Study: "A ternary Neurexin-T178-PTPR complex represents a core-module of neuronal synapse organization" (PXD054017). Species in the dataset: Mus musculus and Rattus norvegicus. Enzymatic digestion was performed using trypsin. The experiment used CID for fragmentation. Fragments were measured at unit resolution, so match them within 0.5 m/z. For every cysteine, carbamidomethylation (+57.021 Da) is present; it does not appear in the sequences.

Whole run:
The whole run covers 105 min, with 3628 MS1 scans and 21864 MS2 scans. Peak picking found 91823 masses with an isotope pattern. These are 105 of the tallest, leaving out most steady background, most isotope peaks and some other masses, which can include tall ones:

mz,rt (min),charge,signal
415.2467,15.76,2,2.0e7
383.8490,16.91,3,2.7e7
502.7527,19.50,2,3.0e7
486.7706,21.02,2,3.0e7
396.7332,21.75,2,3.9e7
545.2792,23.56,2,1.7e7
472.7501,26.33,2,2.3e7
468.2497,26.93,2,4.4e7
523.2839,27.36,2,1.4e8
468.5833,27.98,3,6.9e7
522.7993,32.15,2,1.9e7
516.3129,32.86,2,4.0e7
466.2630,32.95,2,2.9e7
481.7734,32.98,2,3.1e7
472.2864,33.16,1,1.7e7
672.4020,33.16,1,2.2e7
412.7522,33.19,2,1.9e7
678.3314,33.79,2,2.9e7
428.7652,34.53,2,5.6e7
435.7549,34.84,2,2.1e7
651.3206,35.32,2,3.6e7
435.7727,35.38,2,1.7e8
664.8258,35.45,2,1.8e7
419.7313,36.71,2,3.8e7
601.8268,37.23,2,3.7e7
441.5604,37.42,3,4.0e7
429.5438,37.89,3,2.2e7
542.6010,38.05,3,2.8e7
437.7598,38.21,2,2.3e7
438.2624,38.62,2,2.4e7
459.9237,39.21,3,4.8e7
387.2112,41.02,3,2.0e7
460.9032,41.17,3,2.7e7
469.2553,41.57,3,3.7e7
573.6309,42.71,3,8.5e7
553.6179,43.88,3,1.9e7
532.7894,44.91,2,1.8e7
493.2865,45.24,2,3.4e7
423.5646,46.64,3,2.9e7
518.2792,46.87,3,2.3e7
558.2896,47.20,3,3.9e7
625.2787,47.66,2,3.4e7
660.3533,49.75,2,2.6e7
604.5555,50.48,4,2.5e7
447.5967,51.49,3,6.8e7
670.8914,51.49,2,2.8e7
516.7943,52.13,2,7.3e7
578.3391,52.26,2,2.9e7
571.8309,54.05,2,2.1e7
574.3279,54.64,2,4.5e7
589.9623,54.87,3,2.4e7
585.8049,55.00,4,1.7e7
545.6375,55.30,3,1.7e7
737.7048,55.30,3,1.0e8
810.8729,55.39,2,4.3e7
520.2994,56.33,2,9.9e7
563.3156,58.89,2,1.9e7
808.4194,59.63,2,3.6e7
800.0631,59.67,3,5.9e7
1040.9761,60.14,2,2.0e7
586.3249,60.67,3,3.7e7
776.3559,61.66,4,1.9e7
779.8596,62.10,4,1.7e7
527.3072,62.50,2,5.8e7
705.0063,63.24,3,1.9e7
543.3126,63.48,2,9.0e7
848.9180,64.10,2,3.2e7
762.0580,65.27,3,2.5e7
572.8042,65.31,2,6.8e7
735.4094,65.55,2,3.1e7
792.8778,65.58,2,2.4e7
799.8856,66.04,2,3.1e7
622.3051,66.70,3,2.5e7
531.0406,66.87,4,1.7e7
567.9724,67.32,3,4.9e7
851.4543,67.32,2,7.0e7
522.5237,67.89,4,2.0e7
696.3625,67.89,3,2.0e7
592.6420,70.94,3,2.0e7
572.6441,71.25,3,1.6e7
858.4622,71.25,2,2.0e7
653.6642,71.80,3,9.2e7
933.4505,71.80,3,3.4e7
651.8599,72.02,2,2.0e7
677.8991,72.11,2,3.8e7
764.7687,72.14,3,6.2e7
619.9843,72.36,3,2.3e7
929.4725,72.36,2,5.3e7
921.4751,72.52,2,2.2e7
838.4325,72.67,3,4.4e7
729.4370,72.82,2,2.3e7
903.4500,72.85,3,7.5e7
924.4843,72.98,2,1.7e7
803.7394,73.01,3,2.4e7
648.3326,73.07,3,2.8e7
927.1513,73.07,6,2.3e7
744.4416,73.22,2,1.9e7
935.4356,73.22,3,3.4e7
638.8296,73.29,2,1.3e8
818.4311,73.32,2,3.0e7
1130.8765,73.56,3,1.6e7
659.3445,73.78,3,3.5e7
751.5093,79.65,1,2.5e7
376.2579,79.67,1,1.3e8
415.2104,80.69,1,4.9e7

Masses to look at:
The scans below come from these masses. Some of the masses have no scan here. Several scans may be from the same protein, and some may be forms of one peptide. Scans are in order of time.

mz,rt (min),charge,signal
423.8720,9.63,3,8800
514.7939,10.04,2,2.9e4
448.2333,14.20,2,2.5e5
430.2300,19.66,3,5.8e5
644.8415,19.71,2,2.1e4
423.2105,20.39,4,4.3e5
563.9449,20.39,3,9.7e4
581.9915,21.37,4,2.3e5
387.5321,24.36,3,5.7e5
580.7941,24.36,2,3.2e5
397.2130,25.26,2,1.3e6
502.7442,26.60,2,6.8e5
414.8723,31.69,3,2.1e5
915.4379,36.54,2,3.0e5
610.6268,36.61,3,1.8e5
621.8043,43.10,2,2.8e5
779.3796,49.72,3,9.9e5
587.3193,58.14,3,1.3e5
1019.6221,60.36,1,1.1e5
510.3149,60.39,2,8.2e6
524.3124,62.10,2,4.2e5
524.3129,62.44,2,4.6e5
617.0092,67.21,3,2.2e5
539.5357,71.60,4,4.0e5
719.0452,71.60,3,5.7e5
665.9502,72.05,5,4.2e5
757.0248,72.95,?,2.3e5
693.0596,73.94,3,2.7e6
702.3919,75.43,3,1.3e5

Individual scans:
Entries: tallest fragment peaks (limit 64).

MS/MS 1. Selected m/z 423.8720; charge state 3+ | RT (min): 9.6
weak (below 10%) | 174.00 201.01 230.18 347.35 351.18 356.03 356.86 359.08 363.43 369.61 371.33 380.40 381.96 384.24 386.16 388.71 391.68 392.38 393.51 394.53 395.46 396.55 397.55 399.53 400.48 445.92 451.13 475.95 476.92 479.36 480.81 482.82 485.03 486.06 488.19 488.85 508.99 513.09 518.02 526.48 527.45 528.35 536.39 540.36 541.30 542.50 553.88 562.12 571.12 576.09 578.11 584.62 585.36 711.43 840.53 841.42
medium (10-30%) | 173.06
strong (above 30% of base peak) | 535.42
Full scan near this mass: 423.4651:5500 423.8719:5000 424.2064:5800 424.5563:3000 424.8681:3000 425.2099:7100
Putative peptide: TVTQEPENHSK
ID confidence: 99%
Fragment ions:
711.43 y6
485.03 y8(2+)
535.42 y9(2+)
201.01 b2
475.95 y8-H2O(2+)
526.48 y9-H2O(2+)
541.30 b5-H2O
173.06 a2

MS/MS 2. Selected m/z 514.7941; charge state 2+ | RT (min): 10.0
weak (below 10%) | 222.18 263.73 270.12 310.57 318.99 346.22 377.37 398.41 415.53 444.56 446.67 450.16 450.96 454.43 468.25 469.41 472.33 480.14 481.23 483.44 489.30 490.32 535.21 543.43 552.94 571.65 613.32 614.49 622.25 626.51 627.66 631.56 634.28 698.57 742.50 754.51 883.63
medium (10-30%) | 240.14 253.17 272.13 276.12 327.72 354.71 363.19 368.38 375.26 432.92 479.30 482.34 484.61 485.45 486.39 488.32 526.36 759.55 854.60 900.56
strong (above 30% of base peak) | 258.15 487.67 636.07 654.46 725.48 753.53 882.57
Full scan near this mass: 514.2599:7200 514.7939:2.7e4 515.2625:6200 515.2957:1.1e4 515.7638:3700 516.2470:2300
Putative peptide: LRQQQVEK
ID confidence: 99%
Fragment ions:
276.12 y2
375.26 y3
631.56 y5
759.55 y6
270.12 b2
398.41 b3
526.36 b4
654.46 b5
753.53 b6
882.57 b7
742.50 y6-NH3
253.17 b2-NH3
626.51 a5
854.60 a7
754.51 b6 isotope
883.63 b7 isotope

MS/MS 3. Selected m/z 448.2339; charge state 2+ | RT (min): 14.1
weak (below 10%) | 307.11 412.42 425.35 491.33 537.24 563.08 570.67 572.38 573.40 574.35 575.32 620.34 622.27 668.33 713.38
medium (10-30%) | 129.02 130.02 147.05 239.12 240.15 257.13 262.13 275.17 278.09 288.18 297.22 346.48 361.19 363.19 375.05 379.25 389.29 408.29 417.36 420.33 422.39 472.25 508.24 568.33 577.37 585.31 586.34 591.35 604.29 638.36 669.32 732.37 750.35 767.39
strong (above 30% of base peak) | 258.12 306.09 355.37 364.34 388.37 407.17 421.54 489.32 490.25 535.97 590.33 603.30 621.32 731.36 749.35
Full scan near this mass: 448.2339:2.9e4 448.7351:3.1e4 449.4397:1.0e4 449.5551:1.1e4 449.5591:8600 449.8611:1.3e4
Putative peptide: [Gln->pyro-Glu]-QGHTTLQK
ID confidence: 99%
Fragment ions:
147.05 y1
275.17 y2
388.37 y3
489.32 y4
590.33 y5
364.34 y6(2+)
306.09 b3
407.17 b4
508.24 b5
621.32 b6
749.35 b7
257.13 y2-H2O
472.25 y4-NH3
572.38 y5-H2O
767.39 y7-NH3
288.18 b3-H2O
603.30 b6-H2O
731.36 b7-H2O
278.09 a3
591.35 y5 isotope
622.27 b6 isotope
750.35 b7 isotope

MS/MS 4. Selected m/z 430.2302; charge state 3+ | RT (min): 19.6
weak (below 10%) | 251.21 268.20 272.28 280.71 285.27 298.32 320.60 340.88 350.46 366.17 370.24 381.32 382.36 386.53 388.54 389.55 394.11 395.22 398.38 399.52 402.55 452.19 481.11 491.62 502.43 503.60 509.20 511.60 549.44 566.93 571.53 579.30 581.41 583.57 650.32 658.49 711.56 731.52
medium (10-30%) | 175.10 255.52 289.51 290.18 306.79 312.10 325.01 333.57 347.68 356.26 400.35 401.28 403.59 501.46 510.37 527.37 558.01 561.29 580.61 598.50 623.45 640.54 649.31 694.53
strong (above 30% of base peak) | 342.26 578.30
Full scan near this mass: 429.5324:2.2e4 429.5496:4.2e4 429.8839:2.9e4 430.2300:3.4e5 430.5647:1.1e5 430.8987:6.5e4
Putative peptide: KRLELACQDR
ID confidence: 99%
Fragment ions:
175.10 y1
290.18 y2
578.30 y4
649.31 y5
285.27 b2
398.38 b3
527.37 b4
640.54 b5
711.56 b6
356.26 b6(2+)
558.01 b9(2+)
561.29 y4-NH3
268.20 b2-NH3
381.32 b3-NH3
510.37 b4-NH3
370.24 a3
579.30 y4 isotope
650.32 y5 isotope

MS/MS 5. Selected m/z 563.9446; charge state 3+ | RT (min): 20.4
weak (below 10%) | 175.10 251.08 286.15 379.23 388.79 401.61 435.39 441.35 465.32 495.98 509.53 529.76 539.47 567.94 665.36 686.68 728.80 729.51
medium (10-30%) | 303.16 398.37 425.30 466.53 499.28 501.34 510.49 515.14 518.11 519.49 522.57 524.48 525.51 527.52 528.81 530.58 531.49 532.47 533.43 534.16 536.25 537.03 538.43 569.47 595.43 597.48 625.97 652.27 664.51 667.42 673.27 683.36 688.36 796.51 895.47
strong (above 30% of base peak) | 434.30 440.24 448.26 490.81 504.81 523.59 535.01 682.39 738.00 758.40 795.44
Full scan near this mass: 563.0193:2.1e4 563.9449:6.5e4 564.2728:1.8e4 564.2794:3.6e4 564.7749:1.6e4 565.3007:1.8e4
Putative peptide: SQERPCHLELHQR
ID confidence: 99%
Fragment ions:
175.10 y1
303.16 y2
440.24 y3
682.39 y5
795.44 y6
398.37 y6(2+)
595.43 y9(2+)
738.00 y11(2+)
535.01 y12(3+)
501.34 b4
895.47 b7
448.26 b7(2+)
504.81 b8(2+)
569.47 b9(2+)
625.97 b10(2+)
286.15 y2-NH3
758.40 b6 or b12(2+)
441.35 y3 isotope
683.36 y5 isotope
796.51 y6 isotope

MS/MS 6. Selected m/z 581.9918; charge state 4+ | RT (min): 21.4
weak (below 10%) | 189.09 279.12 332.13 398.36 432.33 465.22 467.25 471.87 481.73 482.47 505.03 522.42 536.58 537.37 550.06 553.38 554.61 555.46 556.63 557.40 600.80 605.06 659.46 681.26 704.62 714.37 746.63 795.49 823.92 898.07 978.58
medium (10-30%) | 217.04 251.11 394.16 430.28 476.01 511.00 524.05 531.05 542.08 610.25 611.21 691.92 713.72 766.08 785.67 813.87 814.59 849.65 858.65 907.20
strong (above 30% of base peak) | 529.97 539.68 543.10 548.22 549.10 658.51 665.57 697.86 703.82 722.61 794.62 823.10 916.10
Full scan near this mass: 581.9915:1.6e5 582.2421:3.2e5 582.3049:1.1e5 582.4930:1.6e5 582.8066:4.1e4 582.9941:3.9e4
Putative peptide: SEDYDAGGSQDDEGSHDRGISK
ID confidence: 99%
Fragment ions:
600.80 y11(2+)
658.51 y12(2+)
722.61 y13(2+)
766.08 y14(2+)
511.00 y14(3+)
794.62 y15(2+)
529.97 y15(3+)
823.10 y16(2+)
858.65 y17(2+)
916.10 y18(2+)
611.21 y18(3+)
665.57 y19(3+)
703.82 y20(3+)
217.04 b2
332.13 b3
610.25 b5
681.26 b6
813.87 y16-H2O(2+)
189.09 a2

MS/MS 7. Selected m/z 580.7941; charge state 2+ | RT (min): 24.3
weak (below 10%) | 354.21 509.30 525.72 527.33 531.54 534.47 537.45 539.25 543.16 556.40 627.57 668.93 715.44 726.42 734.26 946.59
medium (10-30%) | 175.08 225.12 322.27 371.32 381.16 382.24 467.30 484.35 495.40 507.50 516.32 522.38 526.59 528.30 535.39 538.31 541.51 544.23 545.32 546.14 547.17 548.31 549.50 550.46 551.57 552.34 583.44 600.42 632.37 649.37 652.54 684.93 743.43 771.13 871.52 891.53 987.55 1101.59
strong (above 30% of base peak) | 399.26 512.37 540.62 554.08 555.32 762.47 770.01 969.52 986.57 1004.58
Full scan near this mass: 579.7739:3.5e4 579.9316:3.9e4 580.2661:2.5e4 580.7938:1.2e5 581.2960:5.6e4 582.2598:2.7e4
Compared with scan 4, the neutral mass is about 128.10 Da lighter. Shared peaks include that scan's y1 and y5. Shifted by that mass: scan 4's b4 to 399.26 (b3 here), b5 to 512.37 (b4 here), b6 to 583.44 (b5 here).
Putative peptide: RLELACQDR
ID confidence: 99%
Fragment ions:
175.08 y1
649.37 y5
762.47 y6
891.53 y7
1004.58 y8
399.26 b3
512.37 b4
583.44 b5
743.43 b6
871.52 b7
986.57 b8
632.37 y5-NH3
382.24 b3-NH3
495.40 b4-NH3
726.42 b6-NH3
969.52 b8-NH3
371.32 a3
715.44 a6

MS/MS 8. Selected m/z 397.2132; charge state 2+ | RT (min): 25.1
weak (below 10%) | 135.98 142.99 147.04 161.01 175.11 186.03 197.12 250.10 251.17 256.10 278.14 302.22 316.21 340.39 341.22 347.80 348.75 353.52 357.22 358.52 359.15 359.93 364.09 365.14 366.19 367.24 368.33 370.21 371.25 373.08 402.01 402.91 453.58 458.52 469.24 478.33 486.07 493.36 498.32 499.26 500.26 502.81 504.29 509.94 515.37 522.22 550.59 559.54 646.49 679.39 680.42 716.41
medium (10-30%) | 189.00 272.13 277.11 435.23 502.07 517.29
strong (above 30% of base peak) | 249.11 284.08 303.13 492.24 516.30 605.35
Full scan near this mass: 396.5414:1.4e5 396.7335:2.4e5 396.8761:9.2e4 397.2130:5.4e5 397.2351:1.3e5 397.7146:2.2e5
Putative peptide: STIGYPR
ID confidence: 99%
Fragment ions:
175.11 y1
272.13 y2
435.23 y3
492.24 y4
605.35 y5
303.13 y5(2+)
189.00 b2
302.22 b3
359.15 b4
522.22 b5
284.08 b3-H2O
341.22 b4-H2O
504.29 b5-H2O
161.01 a2
135.98 imm Y
493.36 y4 isotope

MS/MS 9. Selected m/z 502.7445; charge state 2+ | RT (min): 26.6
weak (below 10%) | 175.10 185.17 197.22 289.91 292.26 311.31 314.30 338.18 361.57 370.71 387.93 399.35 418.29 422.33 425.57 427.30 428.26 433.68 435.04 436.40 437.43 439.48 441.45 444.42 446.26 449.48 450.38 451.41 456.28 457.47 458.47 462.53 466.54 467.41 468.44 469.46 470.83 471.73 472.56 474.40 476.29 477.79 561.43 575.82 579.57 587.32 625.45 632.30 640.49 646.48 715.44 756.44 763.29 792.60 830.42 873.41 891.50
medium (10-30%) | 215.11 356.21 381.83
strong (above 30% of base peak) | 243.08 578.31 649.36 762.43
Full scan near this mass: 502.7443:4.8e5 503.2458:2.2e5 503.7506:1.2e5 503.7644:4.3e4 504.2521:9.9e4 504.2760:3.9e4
Against scan 7, this peptide measures about 156.10 Da lighter. Recurring here: that scan's y1, y5, y6 and y7. Shifted by that mass: scan 7's b3 to 243.08 (b2 here), b4 to 356.21 (b3 here), b5 to 427.30 (b4 here), b6 to 587.32 (b5 here), b7 to 715.44 (b6 here).
Putative peptide: LELACQDR
ID confidence: 99%
Fragment ions:
175.10 y1
418.29 y3
578.31 y4
649.36 y5
762.43 y6
381.83 y6(2+)
891.50 y7
446.26 y7(2+)
243.08 b2
356.21 b3
427.30 b4
587.32 b5
715.44 b6
632.30 y5-NH3
215.11 a2
399.35 a4
428.26 b4 isotope
763.29 y6 isotope

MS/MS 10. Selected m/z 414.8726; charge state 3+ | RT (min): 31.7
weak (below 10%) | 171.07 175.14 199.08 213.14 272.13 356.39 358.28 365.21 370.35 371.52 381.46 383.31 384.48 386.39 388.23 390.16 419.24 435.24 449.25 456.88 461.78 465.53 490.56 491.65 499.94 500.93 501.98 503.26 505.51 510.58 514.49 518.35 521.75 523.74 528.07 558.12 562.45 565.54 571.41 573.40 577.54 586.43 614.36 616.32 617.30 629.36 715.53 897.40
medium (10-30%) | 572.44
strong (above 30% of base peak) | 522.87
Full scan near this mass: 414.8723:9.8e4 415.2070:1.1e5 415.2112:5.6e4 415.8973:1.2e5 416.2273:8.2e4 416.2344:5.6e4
Putative peptide: VVNS[Formyl]HCVFPR
ID confidence: 85%
Fragment ions:
419.24 y3
518.35 y4
522.87 y8(2+)
572.44 y9(2+)
199.08 b2
456.88 y7-H2O(2+)
171.07 a2

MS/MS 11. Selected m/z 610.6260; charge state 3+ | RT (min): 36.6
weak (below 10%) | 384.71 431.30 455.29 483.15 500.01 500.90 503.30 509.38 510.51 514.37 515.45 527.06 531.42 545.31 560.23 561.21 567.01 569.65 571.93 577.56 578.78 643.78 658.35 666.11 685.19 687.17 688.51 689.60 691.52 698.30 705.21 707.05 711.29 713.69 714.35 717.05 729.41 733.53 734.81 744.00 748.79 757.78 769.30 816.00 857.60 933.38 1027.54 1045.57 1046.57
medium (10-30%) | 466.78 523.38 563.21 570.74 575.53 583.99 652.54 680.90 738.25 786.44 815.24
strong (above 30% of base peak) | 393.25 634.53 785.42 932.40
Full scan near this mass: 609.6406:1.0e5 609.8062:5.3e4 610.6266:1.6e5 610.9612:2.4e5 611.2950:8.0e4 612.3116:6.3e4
Putative peptide: SLDSCPSQGLPQEGQVK
ID confidence: 99%
Fragment ions:
431.30 y4
560.23 y5
688.51 y6
785.42 y7
393.25 y7(2+)
634.53 y12(2+)
714.35 y13(2+)
815.24 y15(2+)
563.21 b5
932.40 b9
466.78 b9(2+)
1045.57 b10
523.38 b10(2+)
514.37 b10-H2O(2+)
786.44 y7 isotope
933.38 b9 isotope
1046.57 b10 isotope

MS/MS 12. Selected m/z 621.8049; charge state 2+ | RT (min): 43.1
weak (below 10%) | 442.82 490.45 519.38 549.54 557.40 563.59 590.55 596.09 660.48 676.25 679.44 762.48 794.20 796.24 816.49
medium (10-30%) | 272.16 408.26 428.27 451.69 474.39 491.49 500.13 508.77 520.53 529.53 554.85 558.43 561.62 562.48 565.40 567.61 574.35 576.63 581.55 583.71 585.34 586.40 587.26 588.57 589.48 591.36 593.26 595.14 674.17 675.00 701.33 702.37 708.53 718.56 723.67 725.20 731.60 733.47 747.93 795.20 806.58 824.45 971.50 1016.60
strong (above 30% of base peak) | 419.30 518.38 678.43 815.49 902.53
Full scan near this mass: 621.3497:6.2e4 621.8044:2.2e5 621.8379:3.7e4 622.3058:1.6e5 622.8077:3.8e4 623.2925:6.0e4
Putative peptide: [Formyl]-VVNSHCVFPR
ID confidence: 90%
Fragment ions:
272.16 y2
419.30 y3
518.38 y4
678.43 y5
815.49 y6
408.26 y6(2+)
902.53 y7
1016.60 y8
508.77 y8(2+)
558.43 y9(2+)
428.27 b4
565.40 b5
824.45 b7
971.50 b8
519.38 y4 isotope
679.44 y5 isotope
816.49 y6 isotope

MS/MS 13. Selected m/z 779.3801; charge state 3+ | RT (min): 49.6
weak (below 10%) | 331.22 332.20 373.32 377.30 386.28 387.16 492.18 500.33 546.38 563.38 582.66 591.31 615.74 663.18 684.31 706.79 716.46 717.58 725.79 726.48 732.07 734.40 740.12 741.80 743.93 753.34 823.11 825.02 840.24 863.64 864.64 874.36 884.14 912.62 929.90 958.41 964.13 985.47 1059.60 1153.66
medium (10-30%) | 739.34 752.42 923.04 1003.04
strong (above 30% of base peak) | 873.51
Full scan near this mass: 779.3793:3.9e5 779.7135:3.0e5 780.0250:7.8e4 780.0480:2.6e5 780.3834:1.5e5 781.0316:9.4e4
Putative peptide: AFLCVPEGTSSTLNPTQSDRR
ID confidence: 90%
Fragment ions:
873.51 y16(2+)
923.04 y17(2+)
1003.04 y18(2+)
1059.60 y19(2+)
706.79 y19(3+)
591.31 b5
739.34 b14(2+)
864.64 y16-H2O(2+)
563.38 a5

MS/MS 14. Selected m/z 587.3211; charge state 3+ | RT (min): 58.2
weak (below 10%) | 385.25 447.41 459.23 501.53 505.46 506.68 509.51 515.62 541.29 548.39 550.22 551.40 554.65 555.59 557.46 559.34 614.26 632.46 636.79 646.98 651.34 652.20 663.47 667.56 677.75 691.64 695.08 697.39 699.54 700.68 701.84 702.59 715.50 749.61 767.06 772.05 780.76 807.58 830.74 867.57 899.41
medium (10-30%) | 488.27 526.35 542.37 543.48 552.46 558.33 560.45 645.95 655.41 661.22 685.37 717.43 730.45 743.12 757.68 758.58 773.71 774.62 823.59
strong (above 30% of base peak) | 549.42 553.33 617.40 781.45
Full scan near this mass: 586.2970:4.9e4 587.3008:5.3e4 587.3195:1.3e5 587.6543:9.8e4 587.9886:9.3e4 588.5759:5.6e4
Putative peptide: AKLNVEPDYLEVLEK
ID confidence: 99%
Fragment ions:
488.27 y4
617.40 y5
730.45 y6
447.41 y7(2+)
553.33 y9(2+)
667.56 y11(2+)
526.35 b5
655.41 b6
743.12 b13(2+)
807.58 b14(2+)

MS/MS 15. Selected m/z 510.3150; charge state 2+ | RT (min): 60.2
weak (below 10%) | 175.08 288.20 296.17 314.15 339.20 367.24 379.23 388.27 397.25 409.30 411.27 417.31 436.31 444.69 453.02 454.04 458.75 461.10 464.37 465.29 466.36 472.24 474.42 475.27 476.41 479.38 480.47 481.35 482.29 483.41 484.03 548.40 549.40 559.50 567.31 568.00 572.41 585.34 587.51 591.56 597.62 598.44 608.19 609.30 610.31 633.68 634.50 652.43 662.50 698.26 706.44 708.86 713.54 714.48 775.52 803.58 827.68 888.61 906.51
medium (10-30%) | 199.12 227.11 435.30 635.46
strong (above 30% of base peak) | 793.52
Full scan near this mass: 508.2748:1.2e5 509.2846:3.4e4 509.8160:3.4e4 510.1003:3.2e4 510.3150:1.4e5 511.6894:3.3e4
Putative peptide: LISASLFLR
ID confidence: 99%
Fragment ions:
288.20 y2
435.30 y3
548.40 y4
635.46 y5
706.44 y6
793.52 y7
397.25 y7(2+)
227.11 b2
472.24 b5
585.34 b6
775.52 y7-H2O
388.27 y7-H2O(2+)
367.24 b4-H2O
567.31 b6-H2O
199.12 a2
436.31 y3 isotope
549.40 y4 isotope

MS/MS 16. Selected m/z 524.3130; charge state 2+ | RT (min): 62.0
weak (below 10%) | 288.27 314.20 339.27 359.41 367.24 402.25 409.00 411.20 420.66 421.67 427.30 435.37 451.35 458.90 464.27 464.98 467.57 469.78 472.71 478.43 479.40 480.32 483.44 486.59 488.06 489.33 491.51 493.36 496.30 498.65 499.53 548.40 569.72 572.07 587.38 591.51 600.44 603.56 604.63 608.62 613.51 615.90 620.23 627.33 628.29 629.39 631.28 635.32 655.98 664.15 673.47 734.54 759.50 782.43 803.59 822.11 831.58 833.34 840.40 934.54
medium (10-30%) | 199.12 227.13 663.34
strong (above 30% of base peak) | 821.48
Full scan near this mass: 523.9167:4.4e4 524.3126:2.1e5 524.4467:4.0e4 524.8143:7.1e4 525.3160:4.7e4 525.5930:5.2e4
Compared with scan 15, the neutral mass is about 28.00 Da heavier. The peaks in common include that scan's b2, y2, y3 and y4. Moved by the same mass: scan 15's y5 to 663.34, y6 to 734.54, y7 to 821.48.
Putative peptide: LISAS[Formyl]LFLR
ID confidence: 90%
Fragment ions:
288.27 y2
435.37 y3
548.40 y4
663.34 y5
734.54 y6
821.48 y7
934.54 y8
227.13 b2
314.20 b3
367.24 b4-H2O
199.12 a2
664.15 y5 isotope

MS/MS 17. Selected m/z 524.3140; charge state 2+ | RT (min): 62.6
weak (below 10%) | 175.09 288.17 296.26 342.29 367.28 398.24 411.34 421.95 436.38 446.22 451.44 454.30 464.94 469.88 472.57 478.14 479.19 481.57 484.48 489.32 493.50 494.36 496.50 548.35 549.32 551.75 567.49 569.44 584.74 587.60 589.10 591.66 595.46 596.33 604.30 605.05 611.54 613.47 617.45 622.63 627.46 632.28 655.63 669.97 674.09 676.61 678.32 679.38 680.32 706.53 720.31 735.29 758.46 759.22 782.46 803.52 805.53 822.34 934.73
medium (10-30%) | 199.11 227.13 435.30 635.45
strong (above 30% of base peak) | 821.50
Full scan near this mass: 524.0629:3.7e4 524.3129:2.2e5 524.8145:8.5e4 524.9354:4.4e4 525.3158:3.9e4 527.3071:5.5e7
The same precursor as scan 16. A modification may sit on another residue here, which would move the fragments between the two sites. Shared peaks include that scan's b2, y2, y3, y4 and y7.
Putative peptide: LIS[Formyl]ASLFLR
ID confidence: 90%
Fragment ions:
175.09 y1
288.17 y2
435.30 y3
548.35 y4
635.45 y5
706.53 y6
821.50 y7
411.34 y7(2+)
227.13 b2
342.29 b3
613.47 b6
803.52 y7-H2O
199.11 a2
436.38 y3 isotope
549.32 y4 isotope
822.34 y7 isotope

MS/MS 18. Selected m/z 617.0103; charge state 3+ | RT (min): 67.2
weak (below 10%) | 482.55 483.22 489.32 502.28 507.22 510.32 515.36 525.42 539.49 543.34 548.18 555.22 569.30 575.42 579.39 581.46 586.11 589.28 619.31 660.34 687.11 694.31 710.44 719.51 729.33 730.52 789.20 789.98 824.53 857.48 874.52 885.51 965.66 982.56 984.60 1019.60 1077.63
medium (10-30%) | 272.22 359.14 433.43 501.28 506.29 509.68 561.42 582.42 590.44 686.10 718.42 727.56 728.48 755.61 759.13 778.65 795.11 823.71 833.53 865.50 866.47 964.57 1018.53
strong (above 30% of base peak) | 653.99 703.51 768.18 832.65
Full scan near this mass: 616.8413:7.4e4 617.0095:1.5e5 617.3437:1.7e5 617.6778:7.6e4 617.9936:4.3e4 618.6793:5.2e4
Putative peptide: GKEEVASALVHILQST[Dehydrated]GK
ID confidence: 55%
Other candidates: GKEEVASALVHILQS[Dehydrated]TGK (confidence 30%)
Too few site-determining ions to place the modification firmly.
Fragment ions (best match):
728.48 y7
865.50 y8
433.43 y8(2+)
964.57 y9
483.22 y9(2+)
1077.63 y10
539.49 y10(2+)
653.99 y13(2+)
703.51 y14(2+)
768.18 y15(2+)
832.65 y16(2+)
543.34 b5
272.22 b5(2+)
885.51 b9
984.60 b10
561.42 b11(2+)
710.44 y7-H2O
759.13 y15-H2O(2+)
823.71 b16(2+) or y16-H2O(2+)
729.33 y7 isotope
866.47 y8 isotope
965.66 y9 isotope

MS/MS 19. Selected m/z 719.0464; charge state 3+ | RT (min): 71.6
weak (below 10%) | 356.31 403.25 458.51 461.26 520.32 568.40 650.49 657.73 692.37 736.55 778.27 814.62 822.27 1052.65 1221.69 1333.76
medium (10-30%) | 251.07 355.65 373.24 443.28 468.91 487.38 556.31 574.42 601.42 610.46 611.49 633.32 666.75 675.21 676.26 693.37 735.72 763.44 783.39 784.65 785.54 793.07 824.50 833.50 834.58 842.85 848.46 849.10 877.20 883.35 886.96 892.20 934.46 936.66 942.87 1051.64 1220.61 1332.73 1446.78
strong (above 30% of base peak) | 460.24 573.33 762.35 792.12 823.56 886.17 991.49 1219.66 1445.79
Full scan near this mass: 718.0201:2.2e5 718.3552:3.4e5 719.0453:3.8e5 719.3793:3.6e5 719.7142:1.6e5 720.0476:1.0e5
Putative peptide: RTDFLEATGLDLLHLGNNR
ID confidence: 99%
Fragment ions:
403.25 y3
460.24 y4
573.33 y5
823.56 y7
936.66 y8
468.91 y8(2+)
1051.64 y9
611.49 y11(2+)
892.20 y16(2+)
373.24 b3
520.32 b4
633.32 b5
762.35 b6
833.50 b7
934.46 b8
991.49 b9
1219.66 b11
610.46 b11(2+)
1332.73 b12
1445.79 b13
792.12 b14(2+)
848.46 b15(2+)
877.20 b16(2+)
556.31 y5-NH3
692.37 y6-H2O
693.37 y6-NH3
487.38 b9-H2O(2+)
601.42 b11-H2O(2+)
461.26 y4 isotope
574.42 y5 isotope
763.44 b6 isotope
824.50 y7 isotope
834.58 b7 isotope
1052.65 y9 isotope
1220.61 b11 isotope
1333.76 b12 isotope
1446.78 b13 isotope

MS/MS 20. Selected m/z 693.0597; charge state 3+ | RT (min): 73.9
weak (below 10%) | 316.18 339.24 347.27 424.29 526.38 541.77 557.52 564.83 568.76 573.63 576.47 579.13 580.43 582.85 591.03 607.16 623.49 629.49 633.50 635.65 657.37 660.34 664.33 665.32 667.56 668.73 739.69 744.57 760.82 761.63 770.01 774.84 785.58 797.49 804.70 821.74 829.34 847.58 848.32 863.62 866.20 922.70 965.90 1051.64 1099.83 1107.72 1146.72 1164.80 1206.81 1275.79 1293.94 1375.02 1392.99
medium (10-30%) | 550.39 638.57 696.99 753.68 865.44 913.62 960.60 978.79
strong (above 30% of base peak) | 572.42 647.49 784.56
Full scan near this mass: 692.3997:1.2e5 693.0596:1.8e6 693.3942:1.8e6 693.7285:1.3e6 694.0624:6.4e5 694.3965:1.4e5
Putative peptide: ELSTLHALLWEVLPQLSK
ID confidence: 99%
Fragment ions:
347.27 y3
572.42 y5
784.56 y7
913.62 y8
1099.83 y9
550.39 y9(2+)
978.79 b9
1164.80 b10
582.85 b10(2+)
647.49 b11(2+)
696.99 b12(2+)
753.68 b13(2+)
922.70 b16(2+)
667.56 y6-H2O
526.38 b5-H2O
847.58 b8-H2O
960.60 b9-H2O
1146.72 b10-H2O
1275.79 b11-H2O
638.57 b11-H2O(2+)
865.44 b8 or y15-H2O(2+)
785.58 y7 isotope

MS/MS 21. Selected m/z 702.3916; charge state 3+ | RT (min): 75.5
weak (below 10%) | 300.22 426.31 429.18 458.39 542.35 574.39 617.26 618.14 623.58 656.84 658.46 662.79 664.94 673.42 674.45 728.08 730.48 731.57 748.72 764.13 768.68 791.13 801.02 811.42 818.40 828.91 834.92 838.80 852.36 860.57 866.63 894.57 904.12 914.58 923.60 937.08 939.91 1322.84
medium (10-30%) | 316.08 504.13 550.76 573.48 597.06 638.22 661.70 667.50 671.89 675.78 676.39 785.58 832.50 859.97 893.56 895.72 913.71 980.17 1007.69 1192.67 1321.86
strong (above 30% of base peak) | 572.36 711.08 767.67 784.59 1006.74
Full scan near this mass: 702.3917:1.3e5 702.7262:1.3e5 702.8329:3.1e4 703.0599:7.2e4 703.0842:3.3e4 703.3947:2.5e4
Putative peptide: [Formyl]-ELSTLHALLWEVLPQLSK
ID confidence: 30%
Fragment ions:
784.59 y7
913.71 y8
550.76 y9(2+)
893.56 b8
1006.74 b9
504.13 b9(2+)
1192.67 b10
597.06 b10(2+)
1321.86 b11
661.70 b11(2+)
711.08 b12(2+)
980.17 b17(2+)
458.39 y4-NH3
667.50 y6-H2O
572.36 y5 or b5
767.67 y13(2+) or b13(2+)
785.58 y7 isotope
894.57 b8 isotope
914.58 y8 isotope
1007.69 b9 isotope
1322.84 b11 isotope

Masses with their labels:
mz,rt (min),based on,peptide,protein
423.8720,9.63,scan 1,TVTQEPENHSK,Abcd2
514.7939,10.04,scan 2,LRQQQVEK,Syngap1
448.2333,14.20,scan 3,[Gln->pyro-Glu]-QGHTTLQK,Btbd8
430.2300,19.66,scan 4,KRLELACQDR,Btbd8
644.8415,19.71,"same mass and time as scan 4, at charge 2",KRLELACQDR,Btbd8
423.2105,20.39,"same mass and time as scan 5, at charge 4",SQERPCHLELHQR,Btbd8
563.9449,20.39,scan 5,SQERPCHLELHQR,Btbd8
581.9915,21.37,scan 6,SEDYDAGGSQDDEGSHDRGISK,Btbd8
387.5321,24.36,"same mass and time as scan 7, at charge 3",RLELACQDR,Btbd8
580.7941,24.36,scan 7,RLELACQDR,Btbd8
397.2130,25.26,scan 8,STIGYPR,Btbd8
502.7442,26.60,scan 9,LELACQDR,Btbd8
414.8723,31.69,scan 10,VVNS[Formyl]HCVFPR,Syngap1
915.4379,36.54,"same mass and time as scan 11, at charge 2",SLDSCPSQGLPQEGQVK,Btbd8
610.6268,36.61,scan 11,SLDSCPSQGLPQEGQVK,Btbd8
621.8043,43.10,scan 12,[Formyl]-VVNSHCVFPR,Syngap1
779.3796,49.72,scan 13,AFLCVPEGTSSTLNPTQSDRR,Btbd8
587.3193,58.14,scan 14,AKLNVEPDYLEVLEK,Slitrk5
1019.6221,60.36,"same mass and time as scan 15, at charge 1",LISASLFLR,Syngap1 (or a close relative)
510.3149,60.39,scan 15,LISASLFLR,Syngap1 (or a close relative)
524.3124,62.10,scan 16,LISAS[Formyl]LFLR,Syngap1 (or a close relative)
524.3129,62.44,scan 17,LIS[Formyl]ASLFLR,Syngap1 (or a close relative)
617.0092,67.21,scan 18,GKEEVASALVHILQST[Dehydrated]GK (site uncertain),Syngap1
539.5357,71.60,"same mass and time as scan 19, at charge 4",RTDFLEATGLDLLHLGNNR,Slitrk5
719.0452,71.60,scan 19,RTDFLEATGLDLLHLGNNR,Slitrk5
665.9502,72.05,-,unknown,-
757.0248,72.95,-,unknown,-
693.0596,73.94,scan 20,ELSTLHALLWEVLPQLSK,Syngap1
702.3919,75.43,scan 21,[Formyl]-ELSTLHALLWEVLPQLSK (only a guess),"Syngap1, if the peptide is right"

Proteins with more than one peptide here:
- Scans 2, 10, 12, 15, 16, 17, 18 and 20: 5 peptides of Ras/Rap GTPase-activating protein SynGAP (Syngap1, F6SEU4, Mus musculus). These scans cover residues 443-460, 554-563, 588-596, 688-705 and 1245-1252 of its 1340 residues. 1 of the peptides could also come from a close relative. Scan 21 may belong here too.
- Scans 3, 4, 5, 6, 7, 8, 9, 11 and 13: 9 peptides of BTB/POZ domain-containing protein 8 (Btbd8, D3YUB6, Mus musculus). These scans cover residues 888-895, 1001-1010, 1109-1129, 1226-1247, 1312-1318, 1537-1549 and 1563-1579 of its 1751 residues.
- Scans 14 and 19: 2 peptides of SLIT and NTRK-like protein 5 (Slitrk5, Q810B7, Mus musculus). These scans cover residues 426-444 and 936-950 of its 957 residues.